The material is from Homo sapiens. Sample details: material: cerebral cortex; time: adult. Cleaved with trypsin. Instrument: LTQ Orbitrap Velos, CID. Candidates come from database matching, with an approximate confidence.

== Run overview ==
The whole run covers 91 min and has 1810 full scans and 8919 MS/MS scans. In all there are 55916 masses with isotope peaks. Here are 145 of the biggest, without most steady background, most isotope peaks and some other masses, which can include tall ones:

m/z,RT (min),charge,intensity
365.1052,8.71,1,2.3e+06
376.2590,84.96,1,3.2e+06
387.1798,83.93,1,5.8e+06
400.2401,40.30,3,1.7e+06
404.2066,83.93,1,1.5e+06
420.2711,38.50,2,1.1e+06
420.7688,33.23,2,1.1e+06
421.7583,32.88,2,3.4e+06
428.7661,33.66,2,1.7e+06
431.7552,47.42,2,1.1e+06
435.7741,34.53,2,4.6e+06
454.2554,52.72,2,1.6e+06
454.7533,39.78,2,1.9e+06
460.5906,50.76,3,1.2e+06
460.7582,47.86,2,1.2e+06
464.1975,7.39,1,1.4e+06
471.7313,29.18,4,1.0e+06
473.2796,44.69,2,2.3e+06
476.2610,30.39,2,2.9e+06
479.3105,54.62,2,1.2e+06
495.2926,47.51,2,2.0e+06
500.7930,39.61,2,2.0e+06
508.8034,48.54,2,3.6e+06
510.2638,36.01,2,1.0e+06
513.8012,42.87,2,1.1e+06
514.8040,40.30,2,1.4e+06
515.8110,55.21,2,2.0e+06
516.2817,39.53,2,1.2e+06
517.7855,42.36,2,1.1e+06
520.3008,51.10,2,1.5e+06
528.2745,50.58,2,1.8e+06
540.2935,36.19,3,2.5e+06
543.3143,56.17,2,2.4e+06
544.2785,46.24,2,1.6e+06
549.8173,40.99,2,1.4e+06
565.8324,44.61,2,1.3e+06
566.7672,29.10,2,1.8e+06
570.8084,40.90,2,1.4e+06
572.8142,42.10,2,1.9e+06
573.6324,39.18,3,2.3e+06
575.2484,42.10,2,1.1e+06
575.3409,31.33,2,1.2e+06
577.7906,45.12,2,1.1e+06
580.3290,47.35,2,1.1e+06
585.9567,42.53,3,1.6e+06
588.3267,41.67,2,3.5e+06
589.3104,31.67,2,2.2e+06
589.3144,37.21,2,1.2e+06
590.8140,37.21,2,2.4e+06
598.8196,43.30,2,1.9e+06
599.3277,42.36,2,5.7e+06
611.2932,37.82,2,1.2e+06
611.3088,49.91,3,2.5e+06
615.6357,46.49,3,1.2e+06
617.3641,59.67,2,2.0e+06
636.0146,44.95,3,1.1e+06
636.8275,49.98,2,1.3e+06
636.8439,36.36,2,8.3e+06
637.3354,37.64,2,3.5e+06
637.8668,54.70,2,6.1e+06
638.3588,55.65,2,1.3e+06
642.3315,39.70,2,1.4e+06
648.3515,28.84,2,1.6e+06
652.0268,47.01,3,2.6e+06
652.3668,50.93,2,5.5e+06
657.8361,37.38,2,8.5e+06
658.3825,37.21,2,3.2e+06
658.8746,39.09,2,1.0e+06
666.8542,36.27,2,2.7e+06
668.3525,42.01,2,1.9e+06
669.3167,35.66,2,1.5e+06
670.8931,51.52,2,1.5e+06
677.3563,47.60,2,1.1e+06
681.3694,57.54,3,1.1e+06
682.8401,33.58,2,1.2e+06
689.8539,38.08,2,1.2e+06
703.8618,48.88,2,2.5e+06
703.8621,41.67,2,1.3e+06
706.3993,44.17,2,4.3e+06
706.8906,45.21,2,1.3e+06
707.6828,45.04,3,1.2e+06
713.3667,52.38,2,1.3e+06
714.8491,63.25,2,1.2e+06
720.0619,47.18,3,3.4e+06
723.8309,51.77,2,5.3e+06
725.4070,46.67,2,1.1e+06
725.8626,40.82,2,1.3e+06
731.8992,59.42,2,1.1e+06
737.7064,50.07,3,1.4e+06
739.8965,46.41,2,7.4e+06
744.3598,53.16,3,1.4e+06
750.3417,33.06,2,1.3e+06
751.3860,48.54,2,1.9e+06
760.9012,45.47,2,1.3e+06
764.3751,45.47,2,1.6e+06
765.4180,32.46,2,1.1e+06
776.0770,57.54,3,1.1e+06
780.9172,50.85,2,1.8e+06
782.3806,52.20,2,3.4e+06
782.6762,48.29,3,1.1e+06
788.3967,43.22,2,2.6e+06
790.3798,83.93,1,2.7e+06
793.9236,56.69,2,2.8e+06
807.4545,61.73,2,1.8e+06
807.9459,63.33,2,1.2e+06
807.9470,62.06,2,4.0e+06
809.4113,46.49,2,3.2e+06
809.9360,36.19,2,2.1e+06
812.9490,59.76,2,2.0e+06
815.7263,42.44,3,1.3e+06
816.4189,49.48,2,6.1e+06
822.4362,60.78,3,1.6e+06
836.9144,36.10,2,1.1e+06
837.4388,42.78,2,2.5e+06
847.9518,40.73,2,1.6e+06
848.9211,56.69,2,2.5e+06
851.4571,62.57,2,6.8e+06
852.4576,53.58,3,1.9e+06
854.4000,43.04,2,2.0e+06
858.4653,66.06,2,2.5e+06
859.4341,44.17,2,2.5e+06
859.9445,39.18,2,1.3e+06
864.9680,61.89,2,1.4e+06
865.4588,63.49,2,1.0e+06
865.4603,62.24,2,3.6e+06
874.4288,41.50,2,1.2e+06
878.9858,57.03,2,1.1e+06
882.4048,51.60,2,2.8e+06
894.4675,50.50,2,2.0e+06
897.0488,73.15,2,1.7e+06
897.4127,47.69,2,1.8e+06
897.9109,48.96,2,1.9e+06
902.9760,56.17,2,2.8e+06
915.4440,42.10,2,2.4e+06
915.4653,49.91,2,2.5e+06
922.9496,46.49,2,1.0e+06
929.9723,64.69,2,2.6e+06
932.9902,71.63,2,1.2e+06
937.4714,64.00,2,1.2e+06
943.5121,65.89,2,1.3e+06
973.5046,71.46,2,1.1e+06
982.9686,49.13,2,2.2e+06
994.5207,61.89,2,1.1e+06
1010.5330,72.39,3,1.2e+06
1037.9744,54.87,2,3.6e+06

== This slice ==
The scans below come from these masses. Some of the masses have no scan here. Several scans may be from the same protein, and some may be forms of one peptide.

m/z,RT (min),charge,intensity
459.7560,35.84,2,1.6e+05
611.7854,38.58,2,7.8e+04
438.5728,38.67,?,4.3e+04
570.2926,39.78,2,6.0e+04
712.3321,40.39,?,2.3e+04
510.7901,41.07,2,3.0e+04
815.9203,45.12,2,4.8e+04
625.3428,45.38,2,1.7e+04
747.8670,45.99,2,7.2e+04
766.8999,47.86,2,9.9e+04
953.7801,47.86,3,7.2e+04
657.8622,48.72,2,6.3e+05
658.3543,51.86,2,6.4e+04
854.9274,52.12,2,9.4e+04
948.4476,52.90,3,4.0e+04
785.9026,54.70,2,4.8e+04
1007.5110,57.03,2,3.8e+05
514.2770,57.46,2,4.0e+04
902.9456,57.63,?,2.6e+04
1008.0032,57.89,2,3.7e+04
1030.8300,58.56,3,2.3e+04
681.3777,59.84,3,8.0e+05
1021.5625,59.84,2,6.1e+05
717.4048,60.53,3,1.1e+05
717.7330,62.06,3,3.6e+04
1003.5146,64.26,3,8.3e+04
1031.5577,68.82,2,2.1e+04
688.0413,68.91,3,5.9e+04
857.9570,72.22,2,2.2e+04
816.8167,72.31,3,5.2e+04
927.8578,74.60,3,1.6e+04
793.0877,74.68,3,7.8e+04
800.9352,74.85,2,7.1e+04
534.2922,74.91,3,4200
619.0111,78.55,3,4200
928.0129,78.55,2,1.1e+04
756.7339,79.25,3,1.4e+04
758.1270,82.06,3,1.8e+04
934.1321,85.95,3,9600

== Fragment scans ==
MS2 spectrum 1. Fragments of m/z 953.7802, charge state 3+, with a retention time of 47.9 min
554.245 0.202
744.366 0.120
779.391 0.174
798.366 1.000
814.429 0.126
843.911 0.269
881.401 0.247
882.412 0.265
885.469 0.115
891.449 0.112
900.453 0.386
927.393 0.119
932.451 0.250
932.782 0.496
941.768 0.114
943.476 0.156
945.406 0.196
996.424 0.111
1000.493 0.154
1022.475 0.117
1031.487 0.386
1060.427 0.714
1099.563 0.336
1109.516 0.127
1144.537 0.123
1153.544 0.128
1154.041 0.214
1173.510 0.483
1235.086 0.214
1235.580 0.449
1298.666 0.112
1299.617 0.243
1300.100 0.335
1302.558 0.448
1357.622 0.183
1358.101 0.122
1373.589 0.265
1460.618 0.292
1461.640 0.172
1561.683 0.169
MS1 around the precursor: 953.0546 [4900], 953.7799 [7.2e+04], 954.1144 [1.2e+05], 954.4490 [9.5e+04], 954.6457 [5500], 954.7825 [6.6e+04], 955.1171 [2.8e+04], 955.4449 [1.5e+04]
Ion assignments: 554.245 is y4+, 798.366 is y6+, 945.406 is y7+, 1060.427 is y8+, 1173.510 is y9+, 1302.558 is y10+, 1373.589 is y11+, 1460.618 is y12+, 1561.683 is y13+, 882.412 is y24+++, 814.429 is b7+, 943.476 is b8+, 1000.493 is b9+, 1099.563 is b10+, 1298.666 is b13+, 779.391 is b16++, 843.911 is b17++, 900.453 is b18++, 1031.487 is b20++, 1153.544 is b22++, 1235.086 is b23++, 881.401 is y7-CH4SO+, 927.393 is y7-H2O+, 996.424 is y8-CH4SO+, 1109.516 is y9-CH4SO+, 891.449 is b18-H2O++, 1022.475 is b20-H2O++, 1144.537 is b22-H2O++, 932.451 is precursor-CH4SO+++, 932.782 is precursor-CH4SO+++ 13C, 1154.041 is b22++ 13C, 1235.580 is b23++ 13C
Call: VDDKDKIEGVGAATSAELDM[+15.9949]PFYEDK 0.99

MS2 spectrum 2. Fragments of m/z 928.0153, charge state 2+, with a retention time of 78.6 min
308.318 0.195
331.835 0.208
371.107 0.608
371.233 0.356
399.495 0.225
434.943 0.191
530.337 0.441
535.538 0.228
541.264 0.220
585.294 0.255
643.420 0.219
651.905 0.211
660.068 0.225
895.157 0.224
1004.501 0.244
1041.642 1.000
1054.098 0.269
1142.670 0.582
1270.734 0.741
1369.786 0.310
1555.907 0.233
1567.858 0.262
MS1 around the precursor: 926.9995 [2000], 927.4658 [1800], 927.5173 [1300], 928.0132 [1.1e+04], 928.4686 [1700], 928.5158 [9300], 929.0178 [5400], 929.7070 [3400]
Ion assignments: 530.337 is y4+, 643.420 is y5+, 1041.642 is y9+, 1142.670 is y10+, 1270.734 is y11+, 1369.786 is y12+, 585.294 is b6+, 1567.858 is b15+
Call: ADVEAVQTGLDLLEILR 0.90

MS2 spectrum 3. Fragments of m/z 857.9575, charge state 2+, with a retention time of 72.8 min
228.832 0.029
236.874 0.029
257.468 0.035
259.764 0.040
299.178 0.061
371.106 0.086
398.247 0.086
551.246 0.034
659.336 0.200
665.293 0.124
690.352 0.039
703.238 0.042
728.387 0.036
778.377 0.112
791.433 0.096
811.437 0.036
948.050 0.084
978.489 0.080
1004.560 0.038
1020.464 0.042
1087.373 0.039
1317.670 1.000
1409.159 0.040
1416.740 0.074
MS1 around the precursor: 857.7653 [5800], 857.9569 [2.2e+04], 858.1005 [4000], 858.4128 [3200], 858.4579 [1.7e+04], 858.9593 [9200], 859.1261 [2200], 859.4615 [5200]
Ion assignments: 665.293 is y5+, 778.377 is y6+, 978.489 is y8+, 1317.670 is y11+, 659.336 is y11++, 1416.740 is y12+, 791.433 is b14++
Call: GQLVPLETVLDM[+15.9949]LRD 0.90

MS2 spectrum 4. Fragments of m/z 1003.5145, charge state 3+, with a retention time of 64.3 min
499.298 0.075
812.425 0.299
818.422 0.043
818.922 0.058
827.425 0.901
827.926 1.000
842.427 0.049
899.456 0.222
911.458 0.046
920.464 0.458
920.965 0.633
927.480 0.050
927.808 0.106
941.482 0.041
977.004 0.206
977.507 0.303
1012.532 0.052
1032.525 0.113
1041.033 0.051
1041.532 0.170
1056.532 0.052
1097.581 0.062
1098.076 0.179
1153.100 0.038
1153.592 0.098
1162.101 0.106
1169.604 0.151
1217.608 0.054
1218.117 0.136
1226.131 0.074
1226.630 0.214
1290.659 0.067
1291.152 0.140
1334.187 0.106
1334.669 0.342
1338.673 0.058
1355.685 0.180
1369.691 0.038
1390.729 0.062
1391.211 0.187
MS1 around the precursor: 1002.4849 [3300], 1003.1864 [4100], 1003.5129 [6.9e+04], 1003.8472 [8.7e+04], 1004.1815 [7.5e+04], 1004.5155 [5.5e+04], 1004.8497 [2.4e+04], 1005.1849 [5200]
Ion assignments: 499.298 is y4+, 812.425 is y7+, 899.456 is y8+, 1012.532 is y9+, 827.425 is y15++, 920.464 is y16++, 977.004 is y17++, 1041.532 is y18++, 1098.076 is y19++, 1162.101 is y20++, 1226.131 is y21++, 1290.659 is y22++, 927.480 is b8+, 1056.532 is b9+, 1169.604 is b10+, 1355.685 is b11+, 818.422 is y15-H2O++, 818.922 is y15-NH3++, 911.458 is y16-H2O++, 1032.525 is y18-H2O++, 1153.100 is y20-H2O++, 1153.592 is y20-NH3++, 1217.608 is y21-NH3++, 1338.673 is b11-NH3+, 827.926 is y15++ 13C, 920.965 is y16++ 13C, 977.507 is y17++ 13C, 1218.117 is y21-NH3++ 13C, 1291.152 is y22++ 13C
Call: VELSEQQLQ[+0.9840]LWPSDVDKLSPTDNLPR 0.90; VELSEQQ[+0.9840]LQLWPSDVDKLSPTDNLPR 0.05

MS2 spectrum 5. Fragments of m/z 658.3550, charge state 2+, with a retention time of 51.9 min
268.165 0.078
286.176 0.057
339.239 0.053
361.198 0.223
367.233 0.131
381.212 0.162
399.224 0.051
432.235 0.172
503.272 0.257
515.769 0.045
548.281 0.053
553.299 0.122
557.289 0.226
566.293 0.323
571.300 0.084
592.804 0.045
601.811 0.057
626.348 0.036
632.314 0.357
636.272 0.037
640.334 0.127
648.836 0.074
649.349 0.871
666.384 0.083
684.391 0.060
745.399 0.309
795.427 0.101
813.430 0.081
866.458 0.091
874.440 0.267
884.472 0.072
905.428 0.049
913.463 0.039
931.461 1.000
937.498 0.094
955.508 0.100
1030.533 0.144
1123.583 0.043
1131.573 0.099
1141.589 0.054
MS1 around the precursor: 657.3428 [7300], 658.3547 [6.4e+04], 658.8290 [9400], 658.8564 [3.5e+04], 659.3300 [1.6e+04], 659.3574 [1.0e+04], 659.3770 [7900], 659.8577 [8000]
Ion assignments: 361.198 is y2+, 432.235 is y3+, 503.272 is y4+, 632.314 is y5+, 745.399 is y6+, 874.440 is y7+, 931.461 is y8+, 1030.533 is y9+, 515.769 is y9++, 1131.573 is y10+, 566.293 is y10++, 601.811 is y11++, 286.176 is b3+, 684.391 is b7+, 813.430 is b8+, 884.472 is b9+, 955.508 is b10+, 1141.589 is b11+, 557.289 is y10-H2O++, 592.804 is y11-H2O++, 268.165 is b3-H2O+, 367.233 is b4-H2O+, 553.299 is b6-H2O+, 666.384 is b7-H2O+, 795.427 is b8-H2O+, 866.458 is b9-H2O+, 937.498 is b10-H2O+, 1123.583 is b11-H2O+, 649.349 is precursor-H2O++, 399.224 is int. VGEL
Call: LATVGELQ[+0.9840]AAWR 0.99

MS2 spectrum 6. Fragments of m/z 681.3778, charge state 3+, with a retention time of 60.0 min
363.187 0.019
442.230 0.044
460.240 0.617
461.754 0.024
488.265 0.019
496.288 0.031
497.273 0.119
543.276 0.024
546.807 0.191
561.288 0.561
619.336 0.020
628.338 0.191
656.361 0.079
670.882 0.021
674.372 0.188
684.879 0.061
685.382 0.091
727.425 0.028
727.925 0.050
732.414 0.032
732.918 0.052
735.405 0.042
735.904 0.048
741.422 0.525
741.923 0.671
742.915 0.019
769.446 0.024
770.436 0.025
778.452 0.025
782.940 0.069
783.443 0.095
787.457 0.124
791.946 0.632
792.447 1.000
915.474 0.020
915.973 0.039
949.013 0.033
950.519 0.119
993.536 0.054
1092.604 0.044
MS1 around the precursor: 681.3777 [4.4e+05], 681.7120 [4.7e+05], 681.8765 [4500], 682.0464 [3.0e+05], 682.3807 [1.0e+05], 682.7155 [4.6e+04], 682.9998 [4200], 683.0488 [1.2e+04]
Ion assignments: 363.187 is y3+, 460.240 is y4+, 561.288 is y5+, 674.372 is y6+, 787.457 is y7+, 950.519 is y8+, 496.288 is b4+, 461.754 is b8++, 993.536 is b9+, 497.273 is b9++, 1092.604 is b10+, 546.807 is b10++, 628.338 is b11++, 684.879 is b12++, 741.422 is b13++, 791.946 is b14++, 442.230 is y4-H2O+, 543.276 is y5-H2O+, 656.361 is y6-H2O+, 769.446 is y7-H2O+, 770.436 is y7-NH3+, 488.265 is b9-H2O++, 619.336 is b11-H2O++, 732.414 is b13-H2O++, 782.940 is b14-H2O++, 685.382 is b12++ 13C, 732.918 is b13-H2O++ 13C, 741.923 is b13++ 13C, 783.443 is b14-H2O++ 13C, 792.447 is b14++ 13C
Call: REPLPSLEAVYLITPSEK 0.99

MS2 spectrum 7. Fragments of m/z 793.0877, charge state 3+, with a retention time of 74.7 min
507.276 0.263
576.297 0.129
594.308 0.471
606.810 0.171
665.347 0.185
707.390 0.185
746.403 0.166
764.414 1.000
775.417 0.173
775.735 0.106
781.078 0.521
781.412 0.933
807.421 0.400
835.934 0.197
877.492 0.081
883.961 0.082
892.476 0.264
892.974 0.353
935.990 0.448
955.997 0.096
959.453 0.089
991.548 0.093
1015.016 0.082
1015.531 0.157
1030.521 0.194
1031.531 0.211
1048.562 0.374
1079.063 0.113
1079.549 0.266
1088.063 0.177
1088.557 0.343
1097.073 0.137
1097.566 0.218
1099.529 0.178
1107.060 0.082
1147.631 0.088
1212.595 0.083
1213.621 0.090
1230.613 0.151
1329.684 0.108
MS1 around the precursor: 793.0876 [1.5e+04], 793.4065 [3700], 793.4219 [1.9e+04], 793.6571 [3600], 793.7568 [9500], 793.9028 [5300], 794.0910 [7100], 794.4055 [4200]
Ion assignments: 507.276 is y5+, 594.308 is y6+, 707.390 is y7+, 764.414 is y8+, 877.492 is y9+, 991.548 is y10+, 1048.562 is y11+, 1147.631 is y12+, 1097.073 is y23++, 959.453 is b10+, 1030.521 is b11+, 1230.613 is b13+, 1329.684 is b14+, 576.297 is y6-H2O+, 746.403 is y8-H2O+, 1031.531 is y11-NH3+, 1088.063 is y23-H2O++, 1088.557 is y23-NH3++, 1099.529 is b12-H2O+, 1212.595 is b13-H2O+, 1097.566 is y23++ 13C
Call: ALGSDLDSSLASLVGNLGISGTTTK 0.90

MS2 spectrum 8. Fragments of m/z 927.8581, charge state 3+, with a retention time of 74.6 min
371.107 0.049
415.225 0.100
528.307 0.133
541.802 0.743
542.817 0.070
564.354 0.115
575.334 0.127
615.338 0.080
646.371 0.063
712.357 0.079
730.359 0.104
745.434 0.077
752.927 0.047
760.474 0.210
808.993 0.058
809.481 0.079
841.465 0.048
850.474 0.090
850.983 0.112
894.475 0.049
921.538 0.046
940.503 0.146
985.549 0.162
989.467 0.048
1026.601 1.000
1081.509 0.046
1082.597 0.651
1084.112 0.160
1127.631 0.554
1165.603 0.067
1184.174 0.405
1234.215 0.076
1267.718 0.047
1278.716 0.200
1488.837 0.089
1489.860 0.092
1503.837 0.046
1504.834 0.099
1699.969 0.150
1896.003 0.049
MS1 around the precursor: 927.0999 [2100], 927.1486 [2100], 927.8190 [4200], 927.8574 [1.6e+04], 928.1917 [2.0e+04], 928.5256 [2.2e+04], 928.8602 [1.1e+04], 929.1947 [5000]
Ion assignments: 575.334 is y5+, 646.371 is y6+, 985.549 is y9+, 1082.597 is y10+, 541.802 is y10++, 1278.716 is y12+, 1488.837 is y14+, 808.993 is y15++, 921.538 is y18++, 1026.601 is y20++, 1084.112 is y21++, 1127.631 is y22++, 1184.174 is y23++, 415.225 is b4+, 528.307 is b5+, 615.338 is b6+, 730.359 is b7+, 940.503 is b9+, 1165.603 is b12+, 1503.837 is b15+, 1699.969 is b17+, 850.474 is b17++, 712.357 is b7-H2O+, 841.465 is b17-H2O++, 564.354 is int. PIPGAK, 850.983 is b17++ 13C
Call: SN[+0.9840]LVISDPIPGAKPLPVPPELAPFVGR 0.85

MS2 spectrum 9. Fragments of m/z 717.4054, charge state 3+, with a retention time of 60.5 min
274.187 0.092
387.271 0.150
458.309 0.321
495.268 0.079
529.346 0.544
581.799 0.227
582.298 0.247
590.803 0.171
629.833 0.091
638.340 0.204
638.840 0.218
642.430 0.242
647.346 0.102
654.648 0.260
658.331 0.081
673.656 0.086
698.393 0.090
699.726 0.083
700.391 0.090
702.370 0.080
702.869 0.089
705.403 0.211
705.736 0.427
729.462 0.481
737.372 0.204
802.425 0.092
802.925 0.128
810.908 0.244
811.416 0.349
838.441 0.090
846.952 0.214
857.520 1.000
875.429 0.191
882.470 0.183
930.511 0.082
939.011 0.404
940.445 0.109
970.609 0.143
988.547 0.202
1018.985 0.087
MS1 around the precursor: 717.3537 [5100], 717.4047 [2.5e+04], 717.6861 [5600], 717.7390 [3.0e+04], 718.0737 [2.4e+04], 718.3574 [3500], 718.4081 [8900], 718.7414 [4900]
Ion assignments: 274.187 is y2+, 387.271 is y3+, 458.309 is y4+, 529.346 is y5+, 642.430 is y6+, 729.462 is y7+, 857.520 is y8+, 970.609 is y9+, 590.803 is b10++, 647.346 is b11++, 846.952 is b15++, 882.470 is b16++, 939.011 is b17++, 988.547 is b18++, 698.393 is b6-NH3+, 581.799 is b10-H2O++, 638.340 is b11-H2O++, 702.370 is b12-H2O++, 802.425 is b14-H2O++, 802.925 is b14-NH3++, 838.441 is b15-NH3++, 582.298 is b10-H2O++ 13C, 638.840 is b11-H2O++ 13C, 702.869 is b12-H2O++ 13C
Call: QYKPVVYSNTIQSLAAIVR 0.99

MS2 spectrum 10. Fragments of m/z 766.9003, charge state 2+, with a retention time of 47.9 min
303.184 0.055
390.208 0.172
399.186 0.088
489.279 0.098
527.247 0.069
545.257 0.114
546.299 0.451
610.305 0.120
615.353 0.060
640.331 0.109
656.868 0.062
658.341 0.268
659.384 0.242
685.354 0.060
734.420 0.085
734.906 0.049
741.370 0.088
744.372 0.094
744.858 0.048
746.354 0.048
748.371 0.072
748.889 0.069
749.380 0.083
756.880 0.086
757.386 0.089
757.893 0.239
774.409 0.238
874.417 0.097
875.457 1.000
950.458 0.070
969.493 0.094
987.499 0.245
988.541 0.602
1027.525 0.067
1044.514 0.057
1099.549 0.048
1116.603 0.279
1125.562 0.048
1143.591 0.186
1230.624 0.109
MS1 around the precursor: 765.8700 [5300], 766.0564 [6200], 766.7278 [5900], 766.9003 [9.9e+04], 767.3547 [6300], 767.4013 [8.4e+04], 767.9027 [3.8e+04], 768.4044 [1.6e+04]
Ion assignments: 390.208 is y4+, 489.279 is y5+, 546.299 is y6+, 659.384 is y7+, 774.409 is y8+, 875.457 is y9+, 988.541 is y10+, 1116.603 is y11+, 615.353 is y12++, 545.257 is b5+, 658.341 is b6+, 874.417 is b8+, 987.499 is b9+, 1044.514 is b10+, 1143.591 is b11+, 1230.624 is b12+, 757.386 is y8-NH3+, 656.868 is y13-H2O++, 399.186 is b4-H2O+, 527.247 is b5-H2O+, 640.331 is b6-H2O+, 741.370 is b7-H2O+, 969.493 is b9-H2O+, 757.893 is precursor-H2O++
Call: SDTLQITDLGVSGAR 0.99

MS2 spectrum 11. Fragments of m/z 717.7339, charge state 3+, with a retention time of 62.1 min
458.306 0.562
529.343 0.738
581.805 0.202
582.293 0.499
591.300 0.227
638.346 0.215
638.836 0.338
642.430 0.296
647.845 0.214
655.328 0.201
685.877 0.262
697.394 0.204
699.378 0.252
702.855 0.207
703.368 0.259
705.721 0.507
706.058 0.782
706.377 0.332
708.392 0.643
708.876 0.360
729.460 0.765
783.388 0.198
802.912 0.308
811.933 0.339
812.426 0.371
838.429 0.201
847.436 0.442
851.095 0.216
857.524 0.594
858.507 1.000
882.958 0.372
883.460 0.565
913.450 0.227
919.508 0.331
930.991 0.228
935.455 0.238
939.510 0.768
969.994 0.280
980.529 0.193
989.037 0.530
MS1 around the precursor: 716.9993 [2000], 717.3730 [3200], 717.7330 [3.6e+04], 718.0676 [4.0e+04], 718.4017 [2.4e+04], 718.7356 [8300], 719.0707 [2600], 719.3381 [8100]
Against scan 9, this peptide measures about 0.99 Da heavier. Recurring here: that scan's y4+, y5+, y6+, y7+ and y8+. Moved by the same mass, divided by the ion's charge: that scan's b10++ to 591.300, b11++ to 647.845, b15++ to 847.436, b16++ to 882.958, b17++ to 939.510.
Ion assignments: 458.306 is y4+, 529.343 is y5+, 642.430 is y6+, 729.460 is y7+, 857.524 is y8+, 591.300 is b10++, 647.845 is b11++, 811.933 is b14++, 847.436 is b15++, 882.958 is b16++, 939.510 is b17++, 989.037 is b18++, 697.394 is b6-H2O+, 582.293 is b10-H2O++, 638.836 is b11-H2O++, 702.855 is b12-H2O++, 802.912 is b14-H2O++, 838.429 is b15-H2O++, 930.991 is b17-NH3++, 980.529 is b18-NH3++, 883.460 is b16++ 13C
Call: QYKPVVYSN[+0.9840]TIQSLAAIVR 0.55; QYKPVVYSNTIQ[+0.9840]SLAAIVR 0.25

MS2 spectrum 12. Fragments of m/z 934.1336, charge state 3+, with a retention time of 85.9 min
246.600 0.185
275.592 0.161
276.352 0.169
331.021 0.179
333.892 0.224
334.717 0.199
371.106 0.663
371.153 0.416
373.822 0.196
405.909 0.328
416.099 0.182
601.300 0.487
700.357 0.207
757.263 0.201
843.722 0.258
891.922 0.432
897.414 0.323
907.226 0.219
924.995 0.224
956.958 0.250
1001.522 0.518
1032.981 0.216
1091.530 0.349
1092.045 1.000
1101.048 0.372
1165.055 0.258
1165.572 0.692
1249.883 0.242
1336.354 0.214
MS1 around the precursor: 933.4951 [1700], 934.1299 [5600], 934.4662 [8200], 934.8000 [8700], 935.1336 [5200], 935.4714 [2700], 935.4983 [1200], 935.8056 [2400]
Ion assignments: 601.300 is y5+, 700.357 is y6+, 1001.522 is y9+, 897.414 is b8+
Call: VFQSSANYAENFIQSIISTVEPAQ[+0.9840]R 0.55

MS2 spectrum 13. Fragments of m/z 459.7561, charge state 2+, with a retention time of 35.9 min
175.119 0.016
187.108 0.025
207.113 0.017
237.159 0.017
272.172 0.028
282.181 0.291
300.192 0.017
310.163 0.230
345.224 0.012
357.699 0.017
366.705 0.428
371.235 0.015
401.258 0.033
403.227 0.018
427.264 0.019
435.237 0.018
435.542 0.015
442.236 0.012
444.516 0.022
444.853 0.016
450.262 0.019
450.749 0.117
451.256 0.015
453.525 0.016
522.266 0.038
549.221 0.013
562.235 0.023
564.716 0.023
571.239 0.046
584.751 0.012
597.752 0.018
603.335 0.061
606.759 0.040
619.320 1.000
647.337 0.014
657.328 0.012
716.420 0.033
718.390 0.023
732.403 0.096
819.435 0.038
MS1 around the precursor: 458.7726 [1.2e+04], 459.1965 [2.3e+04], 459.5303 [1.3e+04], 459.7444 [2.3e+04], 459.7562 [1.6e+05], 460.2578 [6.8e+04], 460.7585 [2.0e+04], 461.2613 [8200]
Ion assignments: 175.119 is y1+, 272.172 is y2+, 435.237 is y3+, 522.266 is y4+, 619.320 is y5+, 310.163 is y5++, 732.403 is y6+, 366.705 is y6++, 819.435 is y7+, 187.108 is b2+, 300.192 is b3+, 647.337 is b6+, 357.699 is y6-H2O++, 282.181 is b3-H2O+, 450.749 is precursor-H2O++
Call: VSLPSYPR 0.99

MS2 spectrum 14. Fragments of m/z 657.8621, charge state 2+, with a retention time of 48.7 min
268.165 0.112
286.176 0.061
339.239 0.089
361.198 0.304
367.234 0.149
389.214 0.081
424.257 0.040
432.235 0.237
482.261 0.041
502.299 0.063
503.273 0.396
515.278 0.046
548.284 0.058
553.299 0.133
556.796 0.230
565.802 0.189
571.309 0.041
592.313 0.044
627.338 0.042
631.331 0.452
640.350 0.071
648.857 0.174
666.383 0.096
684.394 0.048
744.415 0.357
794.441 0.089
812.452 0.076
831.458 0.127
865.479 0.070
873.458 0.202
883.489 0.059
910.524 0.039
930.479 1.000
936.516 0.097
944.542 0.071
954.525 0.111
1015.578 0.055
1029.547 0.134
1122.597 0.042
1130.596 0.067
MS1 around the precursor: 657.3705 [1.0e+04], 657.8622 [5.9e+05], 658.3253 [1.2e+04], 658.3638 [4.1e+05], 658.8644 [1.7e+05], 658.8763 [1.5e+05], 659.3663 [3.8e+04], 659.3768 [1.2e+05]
Compared with scan 5, this peptide measures about 0.99 Da lighter. Shared peaks include scan 5's b3+, b7+, y2+, y3+ and y4+. Shifted by that mass: that scan's b8+ to 812.452, b9+ to 883.489, b10+ to 954.525, y5+ to 631.331, y6+ to 744.415.
Ion assignments: 361.198 is y2+, 432.235 is y3+, 503.273 is y4+, 631.331 is y5+, 744.415 is y6+, 873.458 is y7+, 930.479 is y8+, 1029.547 is y9+, 515.278 is y9++, 1130.596 is y10+, 565.802 is y10++, 286.176 is b3+, 571.309 is b6+, 684.394 is b7+, 812.452 is b8+, 883.489 is b9+, 954.525 is b10+, 556.796 is y10-H2O++, 592.313 is y11-H2O++, 268.165 is b3-H2O+, 367.234 is b4-H2O+, 424.257 is b5-H2O+, 553.299 is b6-H2O+, 666.383 is b7-H2O+, 794.441 is b8-H2O+, 865.479 is b9-H2O+, 936.516 is b10-H2O+, 1122.597 is b11-H2O+, 648.857 is precursor-H2O++
Call: LATVGELQAAWR 0.99

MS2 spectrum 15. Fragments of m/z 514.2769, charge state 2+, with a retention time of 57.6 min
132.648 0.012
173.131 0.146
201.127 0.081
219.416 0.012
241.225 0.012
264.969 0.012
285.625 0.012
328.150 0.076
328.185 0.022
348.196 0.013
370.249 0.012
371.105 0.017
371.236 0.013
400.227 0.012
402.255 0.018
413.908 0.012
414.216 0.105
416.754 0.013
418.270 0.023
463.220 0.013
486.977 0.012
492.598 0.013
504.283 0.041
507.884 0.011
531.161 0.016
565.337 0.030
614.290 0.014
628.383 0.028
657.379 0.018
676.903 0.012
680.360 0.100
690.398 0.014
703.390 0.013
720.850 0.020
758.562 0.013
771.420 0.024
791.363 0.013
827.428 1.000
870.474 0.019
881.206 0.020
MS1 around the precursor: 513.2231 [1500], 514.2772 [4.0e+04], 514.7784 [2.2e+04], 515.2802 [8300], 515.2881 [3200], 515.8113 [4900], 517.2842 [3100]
Ion assignments: 418.270 is y4+, 565.337 is y5+, 680.360 is y6+, 827.428 is y7+, 414.216 is y7++, 201.127 is b2+, 348.196 is b3+, 463.220 is b4+, 173.131 is a2+
Call: SIFDFSALK 0.95

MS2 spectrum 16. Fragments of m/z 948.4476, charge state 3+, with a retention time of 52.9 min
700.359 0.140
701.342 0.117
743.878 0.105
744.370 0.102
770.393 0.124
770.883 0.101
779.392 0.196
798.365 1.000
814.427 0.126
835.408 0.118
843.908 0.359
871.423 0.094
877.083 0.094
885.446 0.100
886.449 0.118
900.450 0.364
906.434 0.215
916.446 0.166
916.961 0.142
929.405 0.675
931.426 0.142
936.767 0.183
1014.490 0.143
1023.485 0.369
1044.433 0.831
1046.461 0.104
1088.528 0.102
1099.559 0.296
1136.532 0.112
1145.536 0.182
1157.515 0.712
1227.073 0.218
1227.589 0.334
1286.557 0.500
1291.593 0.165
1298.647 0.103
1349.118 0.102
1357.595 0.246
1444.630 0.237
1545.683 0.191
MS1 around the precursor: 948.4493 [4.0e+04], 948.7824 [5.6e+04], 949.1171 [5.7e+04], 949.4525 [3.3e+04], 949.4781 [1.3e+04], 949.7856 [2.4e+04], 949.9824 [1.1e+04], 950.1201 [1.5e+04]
Relative to scan 1, the neutral mass is about 16.00 Da lighter. Recurring here: that scan's b7+, b10+, b13+, b16++, b17++, b18++ and y6+. Shifted by that mass, divided by the ion's charge: that scan's b20++ to 1023.485, b22++ to 1145.536, b23++ to 1227.073, y7+ to 929.405, y8+ to 1044.433.
Ion assignments: 798.365 is y6+, 929.405 is y7+, 1044.433 is y8+, 1157.515 is y9+, 1286.557 is y10+, 1357.595 is y11+, 1444.630 is y12+, 1545.683 is y13+, 877.083 is y24+++, 701.342 is b6+, 814.427 is b7+, 1099.559 is b10+, 1298.647 is b13+, 700.359 is b14++, 743.878 is b15++, 779.392 is b16++, 843.908 is b17++, 900.450 is b18++, 1023.485 is b20++, 1145.536 is b22++, 1227.073 is b23++, 1291.593 is b24++, 1349.118 is b25++, 770.393 is b16-H2O++, 770.883 is b16-NH3++, 835.408 is b17-NH3++, 1014.490 is b20-H2O++, 1136.532 is b22-H2O++
Call: VDDKDKIEGVGAATSAELDMPFYEDK 0.99

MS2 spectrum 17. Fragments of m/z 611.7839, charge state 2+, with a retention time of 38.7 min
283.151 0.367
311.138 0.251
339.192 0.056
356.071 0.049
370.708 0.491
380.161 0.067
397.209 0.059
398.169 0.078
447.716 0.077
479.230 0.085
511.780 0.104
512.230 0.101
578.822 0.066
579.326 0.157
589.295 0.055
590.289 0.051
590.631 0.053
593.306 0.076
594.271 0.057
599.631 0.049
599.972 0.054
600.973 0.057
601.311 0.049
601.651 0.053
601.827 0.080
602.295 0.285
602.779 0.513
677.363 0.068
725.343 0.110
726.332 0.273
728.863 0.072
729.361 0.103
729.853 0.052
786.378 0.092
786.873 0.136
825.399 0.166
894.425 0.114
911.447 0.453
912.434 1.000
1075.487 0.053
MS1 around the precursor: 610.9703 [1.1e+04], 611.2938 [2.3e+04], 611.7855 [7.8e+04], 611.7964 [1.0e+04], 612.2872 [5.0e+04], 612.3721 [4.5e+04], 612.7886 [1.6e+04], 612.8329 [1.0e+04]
Ion assignments: 397.209 is y3+, 512.230 is y4+, 726.332 is y6+, 825.399 is y7+, 912.434 is y8+, 1075.487 is y9+, 311.138 is b2+, 398.169 is b3+, 594.271 is y5-NH3+, 894.425 is y8-H2O+, 447.716 is y8-H2O++, 380.161 is b3-H2O+, 479.230 is b4-H2O+, 602.779 is precursor-H2O++
Call: FYSVN[+0.9840]VDYSK 0.95

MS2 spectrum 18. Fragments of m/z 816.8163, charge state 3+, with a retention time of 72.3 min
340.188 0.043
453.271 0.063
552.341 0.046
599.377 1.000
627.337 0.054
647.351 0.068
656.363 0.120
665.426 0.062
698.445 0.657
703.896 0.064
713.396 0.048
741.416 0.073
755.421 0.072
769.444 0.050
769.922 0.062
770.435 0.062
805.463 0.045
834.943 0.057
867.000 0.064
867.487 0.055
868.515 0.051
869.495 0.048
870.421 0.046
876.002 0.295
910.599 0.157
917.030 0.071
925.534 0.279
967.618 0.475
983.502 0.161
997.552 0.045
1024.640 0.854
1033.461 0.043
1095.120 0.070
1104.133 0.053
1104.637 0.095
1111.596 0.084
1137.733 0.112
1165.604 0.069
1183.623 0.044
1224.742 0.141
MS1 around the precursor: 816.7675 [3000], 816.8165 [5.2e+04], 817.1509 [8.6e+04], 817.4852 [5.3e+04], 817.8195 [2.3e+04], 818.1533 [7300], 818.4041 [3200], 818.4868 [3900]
Ion assignments: 599.377 is y5+, 698.445 is y6+, 910.599 is y8+, 967.618 is y9+, 1024.640 is y10+, 1137.733 is y11+, 1224.742 is y12+, 1104.133 is y21++, 769.444 is b7+, 868.515 is b8+, 997.552 is b9+, 1111.596 is b10+, 656.363 is b12++, 741.416 is b14++, 769.922 is b15++, 876.002 is b17++, 925.534 is b18++, 1095.120 is b21++, 647.351 is b12-H2O++, 703.896 is b13-H2O++, 867.000 is b17-H2O++, 867.487 is b17-NH3++, 917.030 is b18-NH3++, 340.188 is int. PLE, 453.271 is int. PLEL, 627.337 is int. PSTLQ[+0.9840]V, 1104.637 is y21++ 13C
Call: IKPSTLQ[+0.9840]VENISIGGVLVPLELK 0.90

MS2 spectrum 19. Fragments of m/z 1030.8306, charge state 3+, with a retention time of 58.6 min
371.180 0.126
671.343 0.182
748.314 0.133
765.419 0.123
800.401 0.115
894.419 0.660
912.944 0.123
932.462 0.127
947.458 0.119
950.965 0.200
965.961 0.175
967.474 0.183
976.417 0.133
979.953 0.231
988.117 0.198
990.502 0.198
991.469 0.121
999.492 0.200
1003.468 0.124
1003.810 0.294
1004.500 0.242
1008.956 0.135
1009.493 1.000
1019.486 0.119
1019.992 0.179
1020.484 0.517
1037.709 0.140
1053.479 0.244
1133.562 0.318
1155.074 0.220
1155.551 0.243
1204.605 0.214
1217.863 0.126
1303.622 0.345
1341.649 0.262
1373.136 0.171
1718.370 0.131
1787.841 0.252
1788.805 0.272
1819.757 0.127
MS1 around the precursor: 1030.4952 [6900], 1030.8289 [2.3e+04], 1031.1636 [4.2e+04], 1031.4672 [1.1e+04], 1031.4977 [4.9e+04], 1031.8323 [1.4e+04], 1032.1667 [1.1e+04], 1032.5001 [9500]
Ion assignments: 1020.484 is y9+, 1133.562 is y10+, 1341.649 is y12+, 671.343 is y12++, 1787.841 is y16+, 894.419 is y16++, 950.965 is y17++, 1019.486 is y18++, 1155.074 is y21++, 1204.605 is y22++, 1053.479 is b9+, 1303.622 is b11+, 1373.136 is b24++, 1003.468 is y9-NH3+, 1009.493 is precursor-CH4SO+++, 1019.992 is y18++ 13C
Call: KM[+15.9949]DEYVASLHLPSFDAHLTELTDDQAK 0.90

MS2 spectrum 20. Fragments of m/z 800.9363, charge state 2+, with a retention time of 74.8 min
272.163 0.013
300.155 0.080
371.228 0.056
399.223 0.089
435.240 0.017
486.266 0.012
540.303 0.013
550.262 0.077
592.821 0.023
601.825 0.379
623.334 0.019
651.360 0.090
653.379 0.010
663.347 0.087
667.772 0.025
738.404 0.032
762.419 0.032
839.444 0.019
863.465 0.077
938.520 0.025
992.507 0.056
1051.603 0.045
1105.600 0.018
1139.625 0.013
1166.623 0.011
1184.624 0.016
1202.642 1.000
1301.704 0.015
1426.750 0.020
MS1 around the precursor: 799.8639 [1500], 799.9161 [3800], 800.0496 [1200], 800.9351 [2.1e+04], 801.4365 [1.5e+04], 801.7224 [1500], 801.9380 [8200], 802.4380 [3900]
Ion assignments: 435.240 is y3+, 550.262 is y4+, 663.347 is y5+, 762.419 is y6+, 863.465 is y7+, 992.507 is y8+, 1105.600 is y9+, 1202.642 is y10+, 601.825 is y10++, 1301.704 is y11+, 651.360 is y11++, 300.155 is b3+, 399.223 is b4+, 738.404 is b7+, 839.444 is b8+, 938.520 is b9+, 1051.603 is b10+, 1166.623 is b11+, 1426.750 is b13+, 486.266 is y4-CH4SO+, 1184.624 is y10-H2O+, 592.821 is y10-H2O++, 272.163 is a3+, 371.228 is a4+, 540.303 is int. PLETV
Call: GQ[+0.9840]LVPLETVLDM[+15.9949]LR 0.95

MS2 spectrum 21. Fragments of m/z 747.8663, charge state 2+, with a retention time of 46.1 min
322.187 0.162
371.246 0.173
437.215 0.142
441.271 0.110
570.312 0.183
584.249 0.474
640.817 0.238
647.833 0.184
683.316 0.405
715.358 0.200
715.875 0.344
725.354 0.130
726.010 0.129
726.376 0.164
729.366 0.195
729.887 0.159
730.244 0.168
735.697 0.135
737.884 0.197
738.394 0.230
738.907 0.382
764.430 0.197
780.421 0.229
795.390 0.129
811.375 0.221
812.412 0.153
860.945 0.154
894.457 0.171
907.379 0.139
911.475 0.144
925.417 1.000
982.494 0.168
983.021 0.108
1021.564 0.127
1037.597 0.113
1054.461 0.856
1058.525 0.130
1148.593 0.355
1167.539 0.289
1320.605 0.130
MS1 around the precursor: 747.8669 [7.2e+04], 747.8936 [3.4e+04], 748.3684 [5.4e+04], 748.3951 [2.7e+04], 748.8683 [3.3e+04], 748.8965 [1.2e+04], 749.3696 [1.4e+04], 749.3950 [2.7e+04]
Ion assignments: 322.187 is y2+, 437.215 is y3+, 584.249 is y4+, 683.316 is y5+, 811.375 is y6+, 925.417 is y7+, 1054.461 is y8+, 1167.539 is y9+, 640.817 is y10++, 441.271 is b4+, 570.312 is b5+, 812.412 is b7+, 911.475 is b8+, 1058.525 is b9+, 1320.605 is b11+, 795.390 is b7-NH3+, 894.457 is b8-NH3+
Call: VDIIENQVM[+15.9949]DFR 0.99

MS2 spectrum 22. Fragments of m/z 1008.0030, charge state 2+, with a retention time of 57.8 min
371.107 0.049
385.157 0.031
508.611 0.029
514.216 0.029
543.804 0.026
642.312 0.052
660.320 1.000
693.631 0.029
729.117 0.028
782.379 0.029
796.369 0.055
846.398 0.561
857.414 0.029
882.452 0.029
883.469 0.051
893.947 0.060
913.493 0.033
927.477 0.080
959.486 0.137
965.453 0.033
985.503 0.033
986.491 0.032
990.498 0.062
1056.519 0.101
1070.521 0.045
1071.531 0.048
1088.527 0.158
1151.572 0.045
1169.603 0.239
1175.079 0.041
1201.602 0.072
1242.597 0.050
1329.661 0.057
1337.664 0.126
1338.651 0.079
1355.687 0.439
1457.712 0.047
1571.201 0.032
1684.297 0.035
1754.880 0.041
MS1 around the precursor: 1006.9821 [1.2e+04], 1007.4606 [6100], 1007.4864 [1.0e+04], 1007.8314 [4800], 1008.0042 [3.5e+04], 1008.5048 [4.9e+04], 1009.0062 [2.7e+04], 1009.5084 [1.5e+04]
Against scan 4, the neutral mass is about 993.53 Da lighter. The peaks in common include that scan's b8+, b9+, b10+ and b11+.
Ion assignments: 660.320 is y6+, 846.398 is y7+, 959.486 is y8+, 1088.527 is y9+, 1201.602 is y10+, 1329.661 is y11+, 1457.712 is y12+, 893.947 is y15++, 927.477 is b8+, 1056.519 is b9+, 1169.603 is b10+, 1355.687 is b11+, 642.312 is y6-H2O+, 1070.521 is y9-H2O+, 1337.664 is b11-H2O+, 1338.651 is b11-NH3+, 514.216 is int. PSDVD, 1071.531 is y9-H2O+ 13C
Call: VELSEQQLQ[+0.9840]LWPSDVDK 0.99

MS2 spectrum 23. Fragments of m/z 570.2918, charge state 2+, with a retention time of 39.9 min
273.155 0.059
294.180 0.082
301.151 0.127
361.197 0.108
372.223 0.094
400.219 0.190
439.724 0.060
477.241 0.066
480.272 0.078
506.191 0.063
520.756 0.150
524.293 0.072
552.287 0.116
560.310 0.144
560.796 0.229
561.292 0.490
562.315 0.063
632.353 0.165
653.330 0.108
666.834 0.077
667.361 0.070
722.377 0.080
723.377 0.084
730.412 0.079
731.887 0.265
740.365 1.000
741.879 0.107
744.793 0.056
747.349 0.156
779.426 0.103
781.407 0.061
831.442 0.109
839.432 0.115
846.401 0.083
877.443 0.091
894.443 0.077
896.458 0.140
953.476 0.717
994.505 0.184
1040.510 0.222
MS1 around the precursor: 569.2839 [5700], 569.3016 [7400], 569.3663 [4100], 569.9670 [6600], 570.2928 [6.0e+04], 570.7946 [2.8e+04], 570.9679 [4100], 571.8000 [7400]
Ion assignments: 294.180 is y2+, 524.293 is y4+, 653.330 is y5+, 740.365 is y6+, 839.432 is y7+, 896.458 is y8+, 953.476 is y9+, 477.241 is y9++, 1040.510 is y10+, 520.756 is y10++, 301.151 is b4+, 400.219 is b5+, 846.401 is b9+, 439.724 is y8-H2O++, 273.155 is a4+, 372.223 is a5+, 561.292 is precursor-H2O++
Call: VSGGVSEMVFK 0.99

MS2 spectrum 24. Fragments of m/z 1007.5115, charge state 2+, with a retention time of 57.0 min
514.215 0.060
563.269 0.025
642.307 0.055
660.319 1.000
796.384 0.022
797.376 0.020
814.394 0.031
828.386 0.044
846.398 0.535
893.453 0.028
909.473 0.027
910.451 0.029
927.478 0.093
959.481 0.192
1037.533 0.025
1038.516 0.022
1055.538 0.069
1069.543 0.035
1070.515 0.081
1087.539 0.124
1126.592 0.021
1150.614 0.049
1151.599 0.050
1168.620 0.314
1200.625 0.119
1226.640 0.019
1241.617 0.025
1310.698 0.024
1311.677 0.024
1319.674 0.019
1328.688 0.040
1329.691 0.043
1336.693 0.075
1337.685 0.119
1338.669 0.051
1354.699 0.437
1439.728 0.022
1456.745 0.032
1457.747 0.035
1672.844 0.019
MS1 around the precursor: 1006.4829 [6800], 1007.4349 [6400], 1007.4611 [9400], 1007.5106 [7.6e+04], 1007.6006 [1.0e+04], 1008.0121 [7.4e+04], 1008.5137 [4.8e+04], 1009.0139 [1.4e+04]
Compared with scan 22, this peptide measures about 0.98 Da lighter. The peaks in common include that scan's b8+, y6+, y7+ and y8+. Shifted by that mass: scan 22's b9+ to 1055.538, b10+ to 1168.620, b11+ to 1354.699, y9+ to 1087.539, y10+ to 1200.625.
Ion assignments: 563.269 is y5+, 660.319 is y6+, 846.398 is y7+, 959.481 is y8+, 1087.539 is y9+, 1200.625 is y10+, 1328.688 is y11+, 1456.745 is y12+, 893.453 is y15++, 814.394 is b7+, 927.478 is b8+, 1055.538 is b9+, 1168.620 is b10+, 1354.699 is b11+, 642.307 is y6-H2O+, 828.386 is y7-H2O+, 1070.515 is y9-NH3+, 1439.728 is y12-NH3+, 796.384 is b7-H2O+, 909.473 is b8-H2O+, 910.451 is b8-NH3+, 1037.533 is b9-H2O+, 1038.516 is b9-NH3+, 1150.614 is b10-H2O+, 1151.599 is b10-NH3+, 1336.693 is b11-H2O+, 514.215 is int. PSDVD, 1329.691 is y11+ 13C, 1337.685 is b11-H2O+ 13C, 1457.747 is y12+ 13C
Call: VELSEQQLQLWPSDVDK 0.99

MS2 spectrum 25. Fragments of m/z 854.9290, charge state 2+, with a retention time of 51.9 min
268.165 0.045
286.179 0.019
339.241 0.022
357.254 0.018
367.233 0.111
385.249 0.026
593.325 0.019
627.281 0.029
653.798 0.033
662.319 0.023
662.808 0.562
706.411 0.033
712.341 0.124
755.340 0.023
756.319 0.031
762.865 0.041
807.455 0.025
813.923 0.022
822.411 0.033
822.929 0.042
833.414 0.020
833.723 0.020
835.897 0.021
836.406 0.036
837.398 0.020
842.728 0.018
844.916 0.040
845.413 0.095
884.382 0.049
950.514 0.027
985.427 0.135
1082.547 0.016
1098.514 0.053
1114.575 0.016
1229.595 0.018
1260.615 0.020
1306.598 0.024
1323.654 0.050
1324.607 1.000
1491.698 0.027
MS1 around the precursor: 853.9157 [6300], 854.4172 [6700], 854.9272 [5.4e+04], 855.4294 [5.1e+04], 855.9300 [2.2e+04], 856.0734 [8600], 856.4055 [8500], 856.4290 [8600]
Ion assignments: 627.281 is y5+, 755.340 is y6+, 884.382 is y7+, 985.427 is y8+, 1098.514 is y9+, 1324.607 is y11+, 662.808 is y11++, 712.341 is y12++, 762.865 is y13++, 286.179 is b3+, 1491.698 is b13+, 1260.615 is y11-CH4SO+, 1306.598 is y11-H2O+, 653.798 is y11-H2O++, 268.165 is b3-H2O+, 367.233 is b4-H2O+, 593.325 is b6-H2O+, 706.411 is b7-H2O+, 807.455 is b8-H2O+, 822.929 is precursor-CH4SO++
Call: ALTVPELTQ[+0.9840]QM[+15.9949]FDAK 0.60; ALTVPELTQQ[+0.9840]M[+15.9949]FDAK 0.40

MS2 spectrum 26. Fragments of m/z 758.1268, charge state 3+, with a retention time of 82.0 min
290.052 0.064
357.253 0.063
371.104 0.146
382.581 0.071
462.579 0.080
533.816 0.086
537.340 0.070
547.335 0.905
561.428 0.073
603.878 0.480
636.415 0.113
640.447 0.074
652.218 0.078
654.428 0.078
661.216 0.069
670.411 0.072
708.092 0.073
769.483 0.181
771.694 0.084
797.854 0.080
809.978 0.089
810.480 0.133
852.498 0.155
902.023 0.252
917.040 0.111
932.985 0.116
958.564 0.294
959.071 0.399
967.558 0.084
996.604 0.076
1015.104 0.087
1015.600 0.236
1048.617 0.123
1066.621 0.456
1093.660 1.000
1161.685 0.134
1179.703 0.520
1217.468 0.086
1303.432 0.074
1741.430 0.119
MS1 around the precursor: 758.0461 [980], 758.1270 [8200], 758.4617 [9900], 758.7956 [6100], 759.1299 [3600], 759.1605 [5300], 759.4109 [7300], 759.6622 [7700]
Ion assignments: 357.253 is y3+, 640.447 is y6+, 769.483 is y7+, 996.604 is y9+, 1093.660 is y10+, 547.335 is y10++, 603.878 is y11++, 809.978 is y16++, 917.040 is y18++, 654.428 is b7+, 967.558 is b11+, 1066.621 is b12+, 1179.703 is b13+, 1015.104 is y21-NH3++, 636.415 is b7-H2O+, 1048.617 is b12-H2O+, 1161.685 is b13-H2O+, 810.480 is y16++ 13C
Call: LLGGVTIAQGGVLPNIQ[+0.9840]AVLLPK 0.90

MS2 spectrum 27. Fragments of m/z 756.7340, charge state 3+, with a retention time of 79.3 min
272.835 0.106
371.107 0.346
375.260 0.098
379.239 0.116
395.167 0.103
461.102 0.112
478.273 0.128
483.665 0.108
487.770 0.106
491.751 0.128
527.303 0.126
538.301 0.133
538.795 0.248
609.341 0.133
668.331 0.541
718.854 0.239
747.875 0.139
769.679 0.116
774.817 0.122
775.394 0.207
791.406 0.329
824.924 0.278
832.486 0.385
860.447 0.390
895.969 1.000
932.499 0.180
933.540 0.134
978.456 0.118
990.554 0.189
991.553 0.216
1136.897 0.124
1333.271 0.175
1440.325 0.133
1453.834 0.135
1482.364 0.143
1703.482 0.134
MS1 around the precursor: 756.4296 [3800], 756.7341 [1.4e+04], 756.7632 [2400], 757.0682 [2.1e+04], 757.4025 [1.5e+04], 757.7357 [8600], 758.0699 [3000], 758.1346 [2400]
Ion assignments: 791.406 is y7+, 668.331 is y11++, 718.854 is y12++, 775.394 is y13++, 824.924 is y14++, 860.447 is y15++, 895.969 is y16++, 478.273 is b5+, 832.486 is b9+, 933.540 is b10+
Call: [-17.0265]-QPIGVAAVITPWNFPSAM[+15.9949]ITR 0.90

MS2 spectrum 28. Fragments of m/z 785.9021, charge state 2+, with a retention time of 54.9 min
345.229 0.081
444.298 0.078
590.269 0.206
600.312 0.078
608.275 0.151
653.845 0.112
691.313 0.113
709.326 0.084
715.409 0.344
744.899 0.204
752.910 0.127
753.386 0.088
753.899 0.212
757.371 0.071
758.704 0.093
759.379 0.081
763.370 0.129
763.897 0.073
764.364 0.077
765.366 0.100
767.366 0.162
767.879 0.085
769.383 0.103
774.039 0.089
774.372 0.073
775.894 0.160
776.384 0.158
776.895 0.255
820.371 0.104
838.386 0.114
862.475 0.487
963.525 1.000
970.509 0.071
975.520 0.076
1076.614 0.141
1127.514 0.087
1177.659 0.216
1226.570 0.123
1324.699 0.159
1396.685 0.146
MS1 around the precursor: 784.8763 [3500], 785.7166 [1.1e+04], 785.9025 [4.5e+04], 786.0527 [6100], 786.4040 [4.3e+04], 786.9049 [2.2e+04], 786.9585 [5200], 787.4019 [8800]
Ion assignments: 345.229 is y3+, 444.298 is y4+, 715.409 is y7+, 862.475 is y8+, 963.525 is y9+, 1076.614 is y10+, 1177.659 is y11+, 1324.699 is y12+, 608.275 is b5+, 709.326 is b6+, 1127.514 is b10+, 1226.570 is b11+, 1396.685 is b13+, 653.845 is y12-H2O++, 590.269 is b5-H2O+, 691.313 is b6-H2O+, 838.386 is b7-H2O+, 753.899 is precursor-CH4SO++, 776.895 is precursor-H2O++
Call: M[+15.9949]VM[+15.9949]TLTFGDVVAVR 0.99

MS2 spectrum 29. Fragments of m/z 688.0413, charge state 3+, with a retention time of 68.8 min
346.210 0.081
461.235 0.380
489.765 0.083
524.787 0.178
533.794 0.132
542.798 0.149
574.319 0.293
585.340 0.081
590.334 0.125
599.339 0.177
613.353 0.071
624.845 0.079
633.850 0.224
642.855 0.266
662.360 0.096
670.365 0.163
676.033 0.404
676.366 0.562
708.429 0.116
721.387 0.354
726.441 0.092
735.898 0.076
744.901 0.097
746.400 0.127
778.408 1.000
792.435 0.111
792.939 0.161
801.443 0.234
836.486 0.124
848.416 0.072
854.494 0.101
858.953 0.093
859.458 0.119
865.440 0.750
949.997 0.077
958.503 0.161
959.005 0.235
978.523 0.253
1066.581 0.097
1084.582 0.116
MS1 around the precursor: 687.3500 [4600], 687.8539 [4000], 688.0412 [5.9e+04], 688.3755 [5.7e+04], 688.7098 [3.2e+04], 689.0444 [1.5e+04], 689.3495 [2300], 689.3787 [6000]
Ion assignments: 346.210 is y3+, 461.235 is y4+, 574.319 is y5+, 721.387 is y6+, 778.408 is y7+, 865.440 is y8+, 978.523 is y9+, 489.765 is y9++, 613.353 is b5+, 726.441 is b6+, 854.494 is b7+, 1084.582 is b9+, 542.798 is b9++, 599.339 is b10++, 642.855 is b11++, 744.901 is b13++, 801.443 is b14++, 858.953 is b15++, 958.503 is b17++, 848.416 is y8-NH3+, 708.429 is b6-H2O+, 836.486 is b7-H2O+, 1066.581 is b9-H2O+, 533.794 is b9-H2O++, 590.334 is b10-H2O++, 633.850 is b11-H2O++, 662.360 is b12-H2O++, 735.898 is b13-H2O++, 792.435 is b14-H2O++, 949.997 is b17-NH3++, 792.939 is b14-H2O++ 13C, 859.458 is b15++ 13C, 959.005 is b17++ 13C
Call: ELKELLQTELSGFLDAQK 0.99

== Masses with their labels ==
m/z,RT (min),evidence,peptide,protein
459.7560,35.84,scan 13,VSLPSYPR,NCAN
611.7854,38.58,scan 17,FYSVN[+0.9840]VDYSK,NDUFA4
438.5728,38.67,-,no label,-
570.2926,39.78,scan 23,VSGGVSEMVFK,PTPRZ1
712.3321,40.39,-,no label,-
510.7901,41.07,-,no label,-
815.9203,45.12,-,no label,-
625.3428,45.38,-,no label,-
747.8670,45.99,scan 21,VDIIENQVM[+15.9949]DFR,GSTM3
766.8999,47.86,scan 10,SDTLQITDLGVSGAR,MAP2
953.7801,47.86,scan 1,VDDKDKIEGVGAATSAELDM[+15.9949]PFYEDK,MAP2
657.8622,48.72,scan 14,LATVGELQAAWR,VCAN
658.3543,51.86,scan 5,LATVGELQ[+0.9840]AAWR,VCAN
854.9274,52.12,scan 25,ALTVPELTQ[+0.9840]QM[+15.9949]FDAK (site uncertain),TUBB4B (or a close relative)
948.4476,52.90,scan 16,VDDKDKIEGVGAATSAELDMPFYEDK,MAP2
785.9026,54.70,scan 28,M[+15.9949]VM[+15.9949]TLTFGDVVAVR,FABP7
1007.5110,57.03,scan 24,VELSEQQLQLWPSDVDK,CNP
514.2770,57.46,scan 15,SIFDFSALK,PGM1
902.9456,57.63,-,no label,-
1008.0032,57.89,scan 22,VELSEQQLQ[+0.9840]LWPSDVDK,CNP
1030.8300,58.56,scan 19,KM[+15.9949]DEYVASLHLPSFDAHLTELTDDQAK,AHCYL1
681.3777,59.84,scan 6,REPLPSLEAVYLITPSEK,STXBP1
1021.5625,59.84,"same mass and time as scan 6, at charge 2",REPLPSLEAVYLITPSEK,STXBP1
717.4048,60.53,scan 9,QYKPVVYSNTIQSLAAIVR,GNAO1
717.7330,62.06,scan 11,QYKPVVYSN[+0.9840]TIQSLAAIVR (site uncertain),GNAO1
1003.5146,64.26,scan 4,VELSEQQLQ[+0.9840]LWPSDVDKLSPTDNLPR (site uncertain),CNP
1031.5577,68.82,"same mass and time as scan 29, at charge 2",ELKELLQTELSGFLDAQK,S100A1
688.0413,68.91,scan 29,ELKELLQTELSGFLDAQK,S100A1
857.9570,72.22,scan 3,GQLVPLETVLDM[+15.9949]LRD,AK1
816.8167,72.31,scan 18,IKPSTLQ[+0.9840]VENISIGGVLVPLELK,CNRIP1
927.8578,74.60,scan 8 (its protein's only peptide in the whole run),SN[+0.9840]LVISDPIPGAKPLPVPPELAPFVGR,BAIAP2 (rests on one peptide)
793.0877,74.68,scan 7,ALGSDLDSSLASLVGNLGISGTTTK,SNAP91
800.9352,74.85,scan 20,GQ[+0.9840]LVPLETVLDM[+15.9949]LR,AK1
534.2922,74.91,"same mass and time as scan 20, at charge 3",GQ[+0.9840]LVPLETVLDM[+15.9949]LR,AK1
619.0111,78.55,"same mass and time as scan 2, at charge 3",ADVEAVQTGLDLLEILR,CNP
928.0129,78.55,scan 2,ADVEAVQTGLDLLEILR,CNP
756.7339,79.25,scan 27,[-17.0265]-QPIGVAAVITPWNFPSAM[+15.9949]ITR,ALDH5A1
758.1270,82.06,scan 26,LLGGVTIAQGGVLPNIQ[+0.9840]AVLLPK,H2AX (or a close relative)
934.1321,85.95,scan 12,VFQSSANYAENFIQSIISTVEPAQ[+0.9840]R (uncertain),"PGM1, if the peptide is right"

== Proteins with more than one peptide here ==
- Scans 1, 10 and 16: 2 peptides of Microtubule-associated protein 2 (MAP2, P11137). These scans cover residues 541-566 and 1252-1266 of its 1827 residues.
- Scans 2, 4, 22 and 24: 3 peptides of 2',3'-cyclic-nucleotide 3'-phosphodiesterase (CNP, P09543). These scans cover residues 300-325 and 337-353 of its 421 residues.
- Scans 3 and 20: 2 peptides of Adenylate kinase isoenzyme 1 (AK1, P00568). These scans cover residues 64-78 of its 194 residues.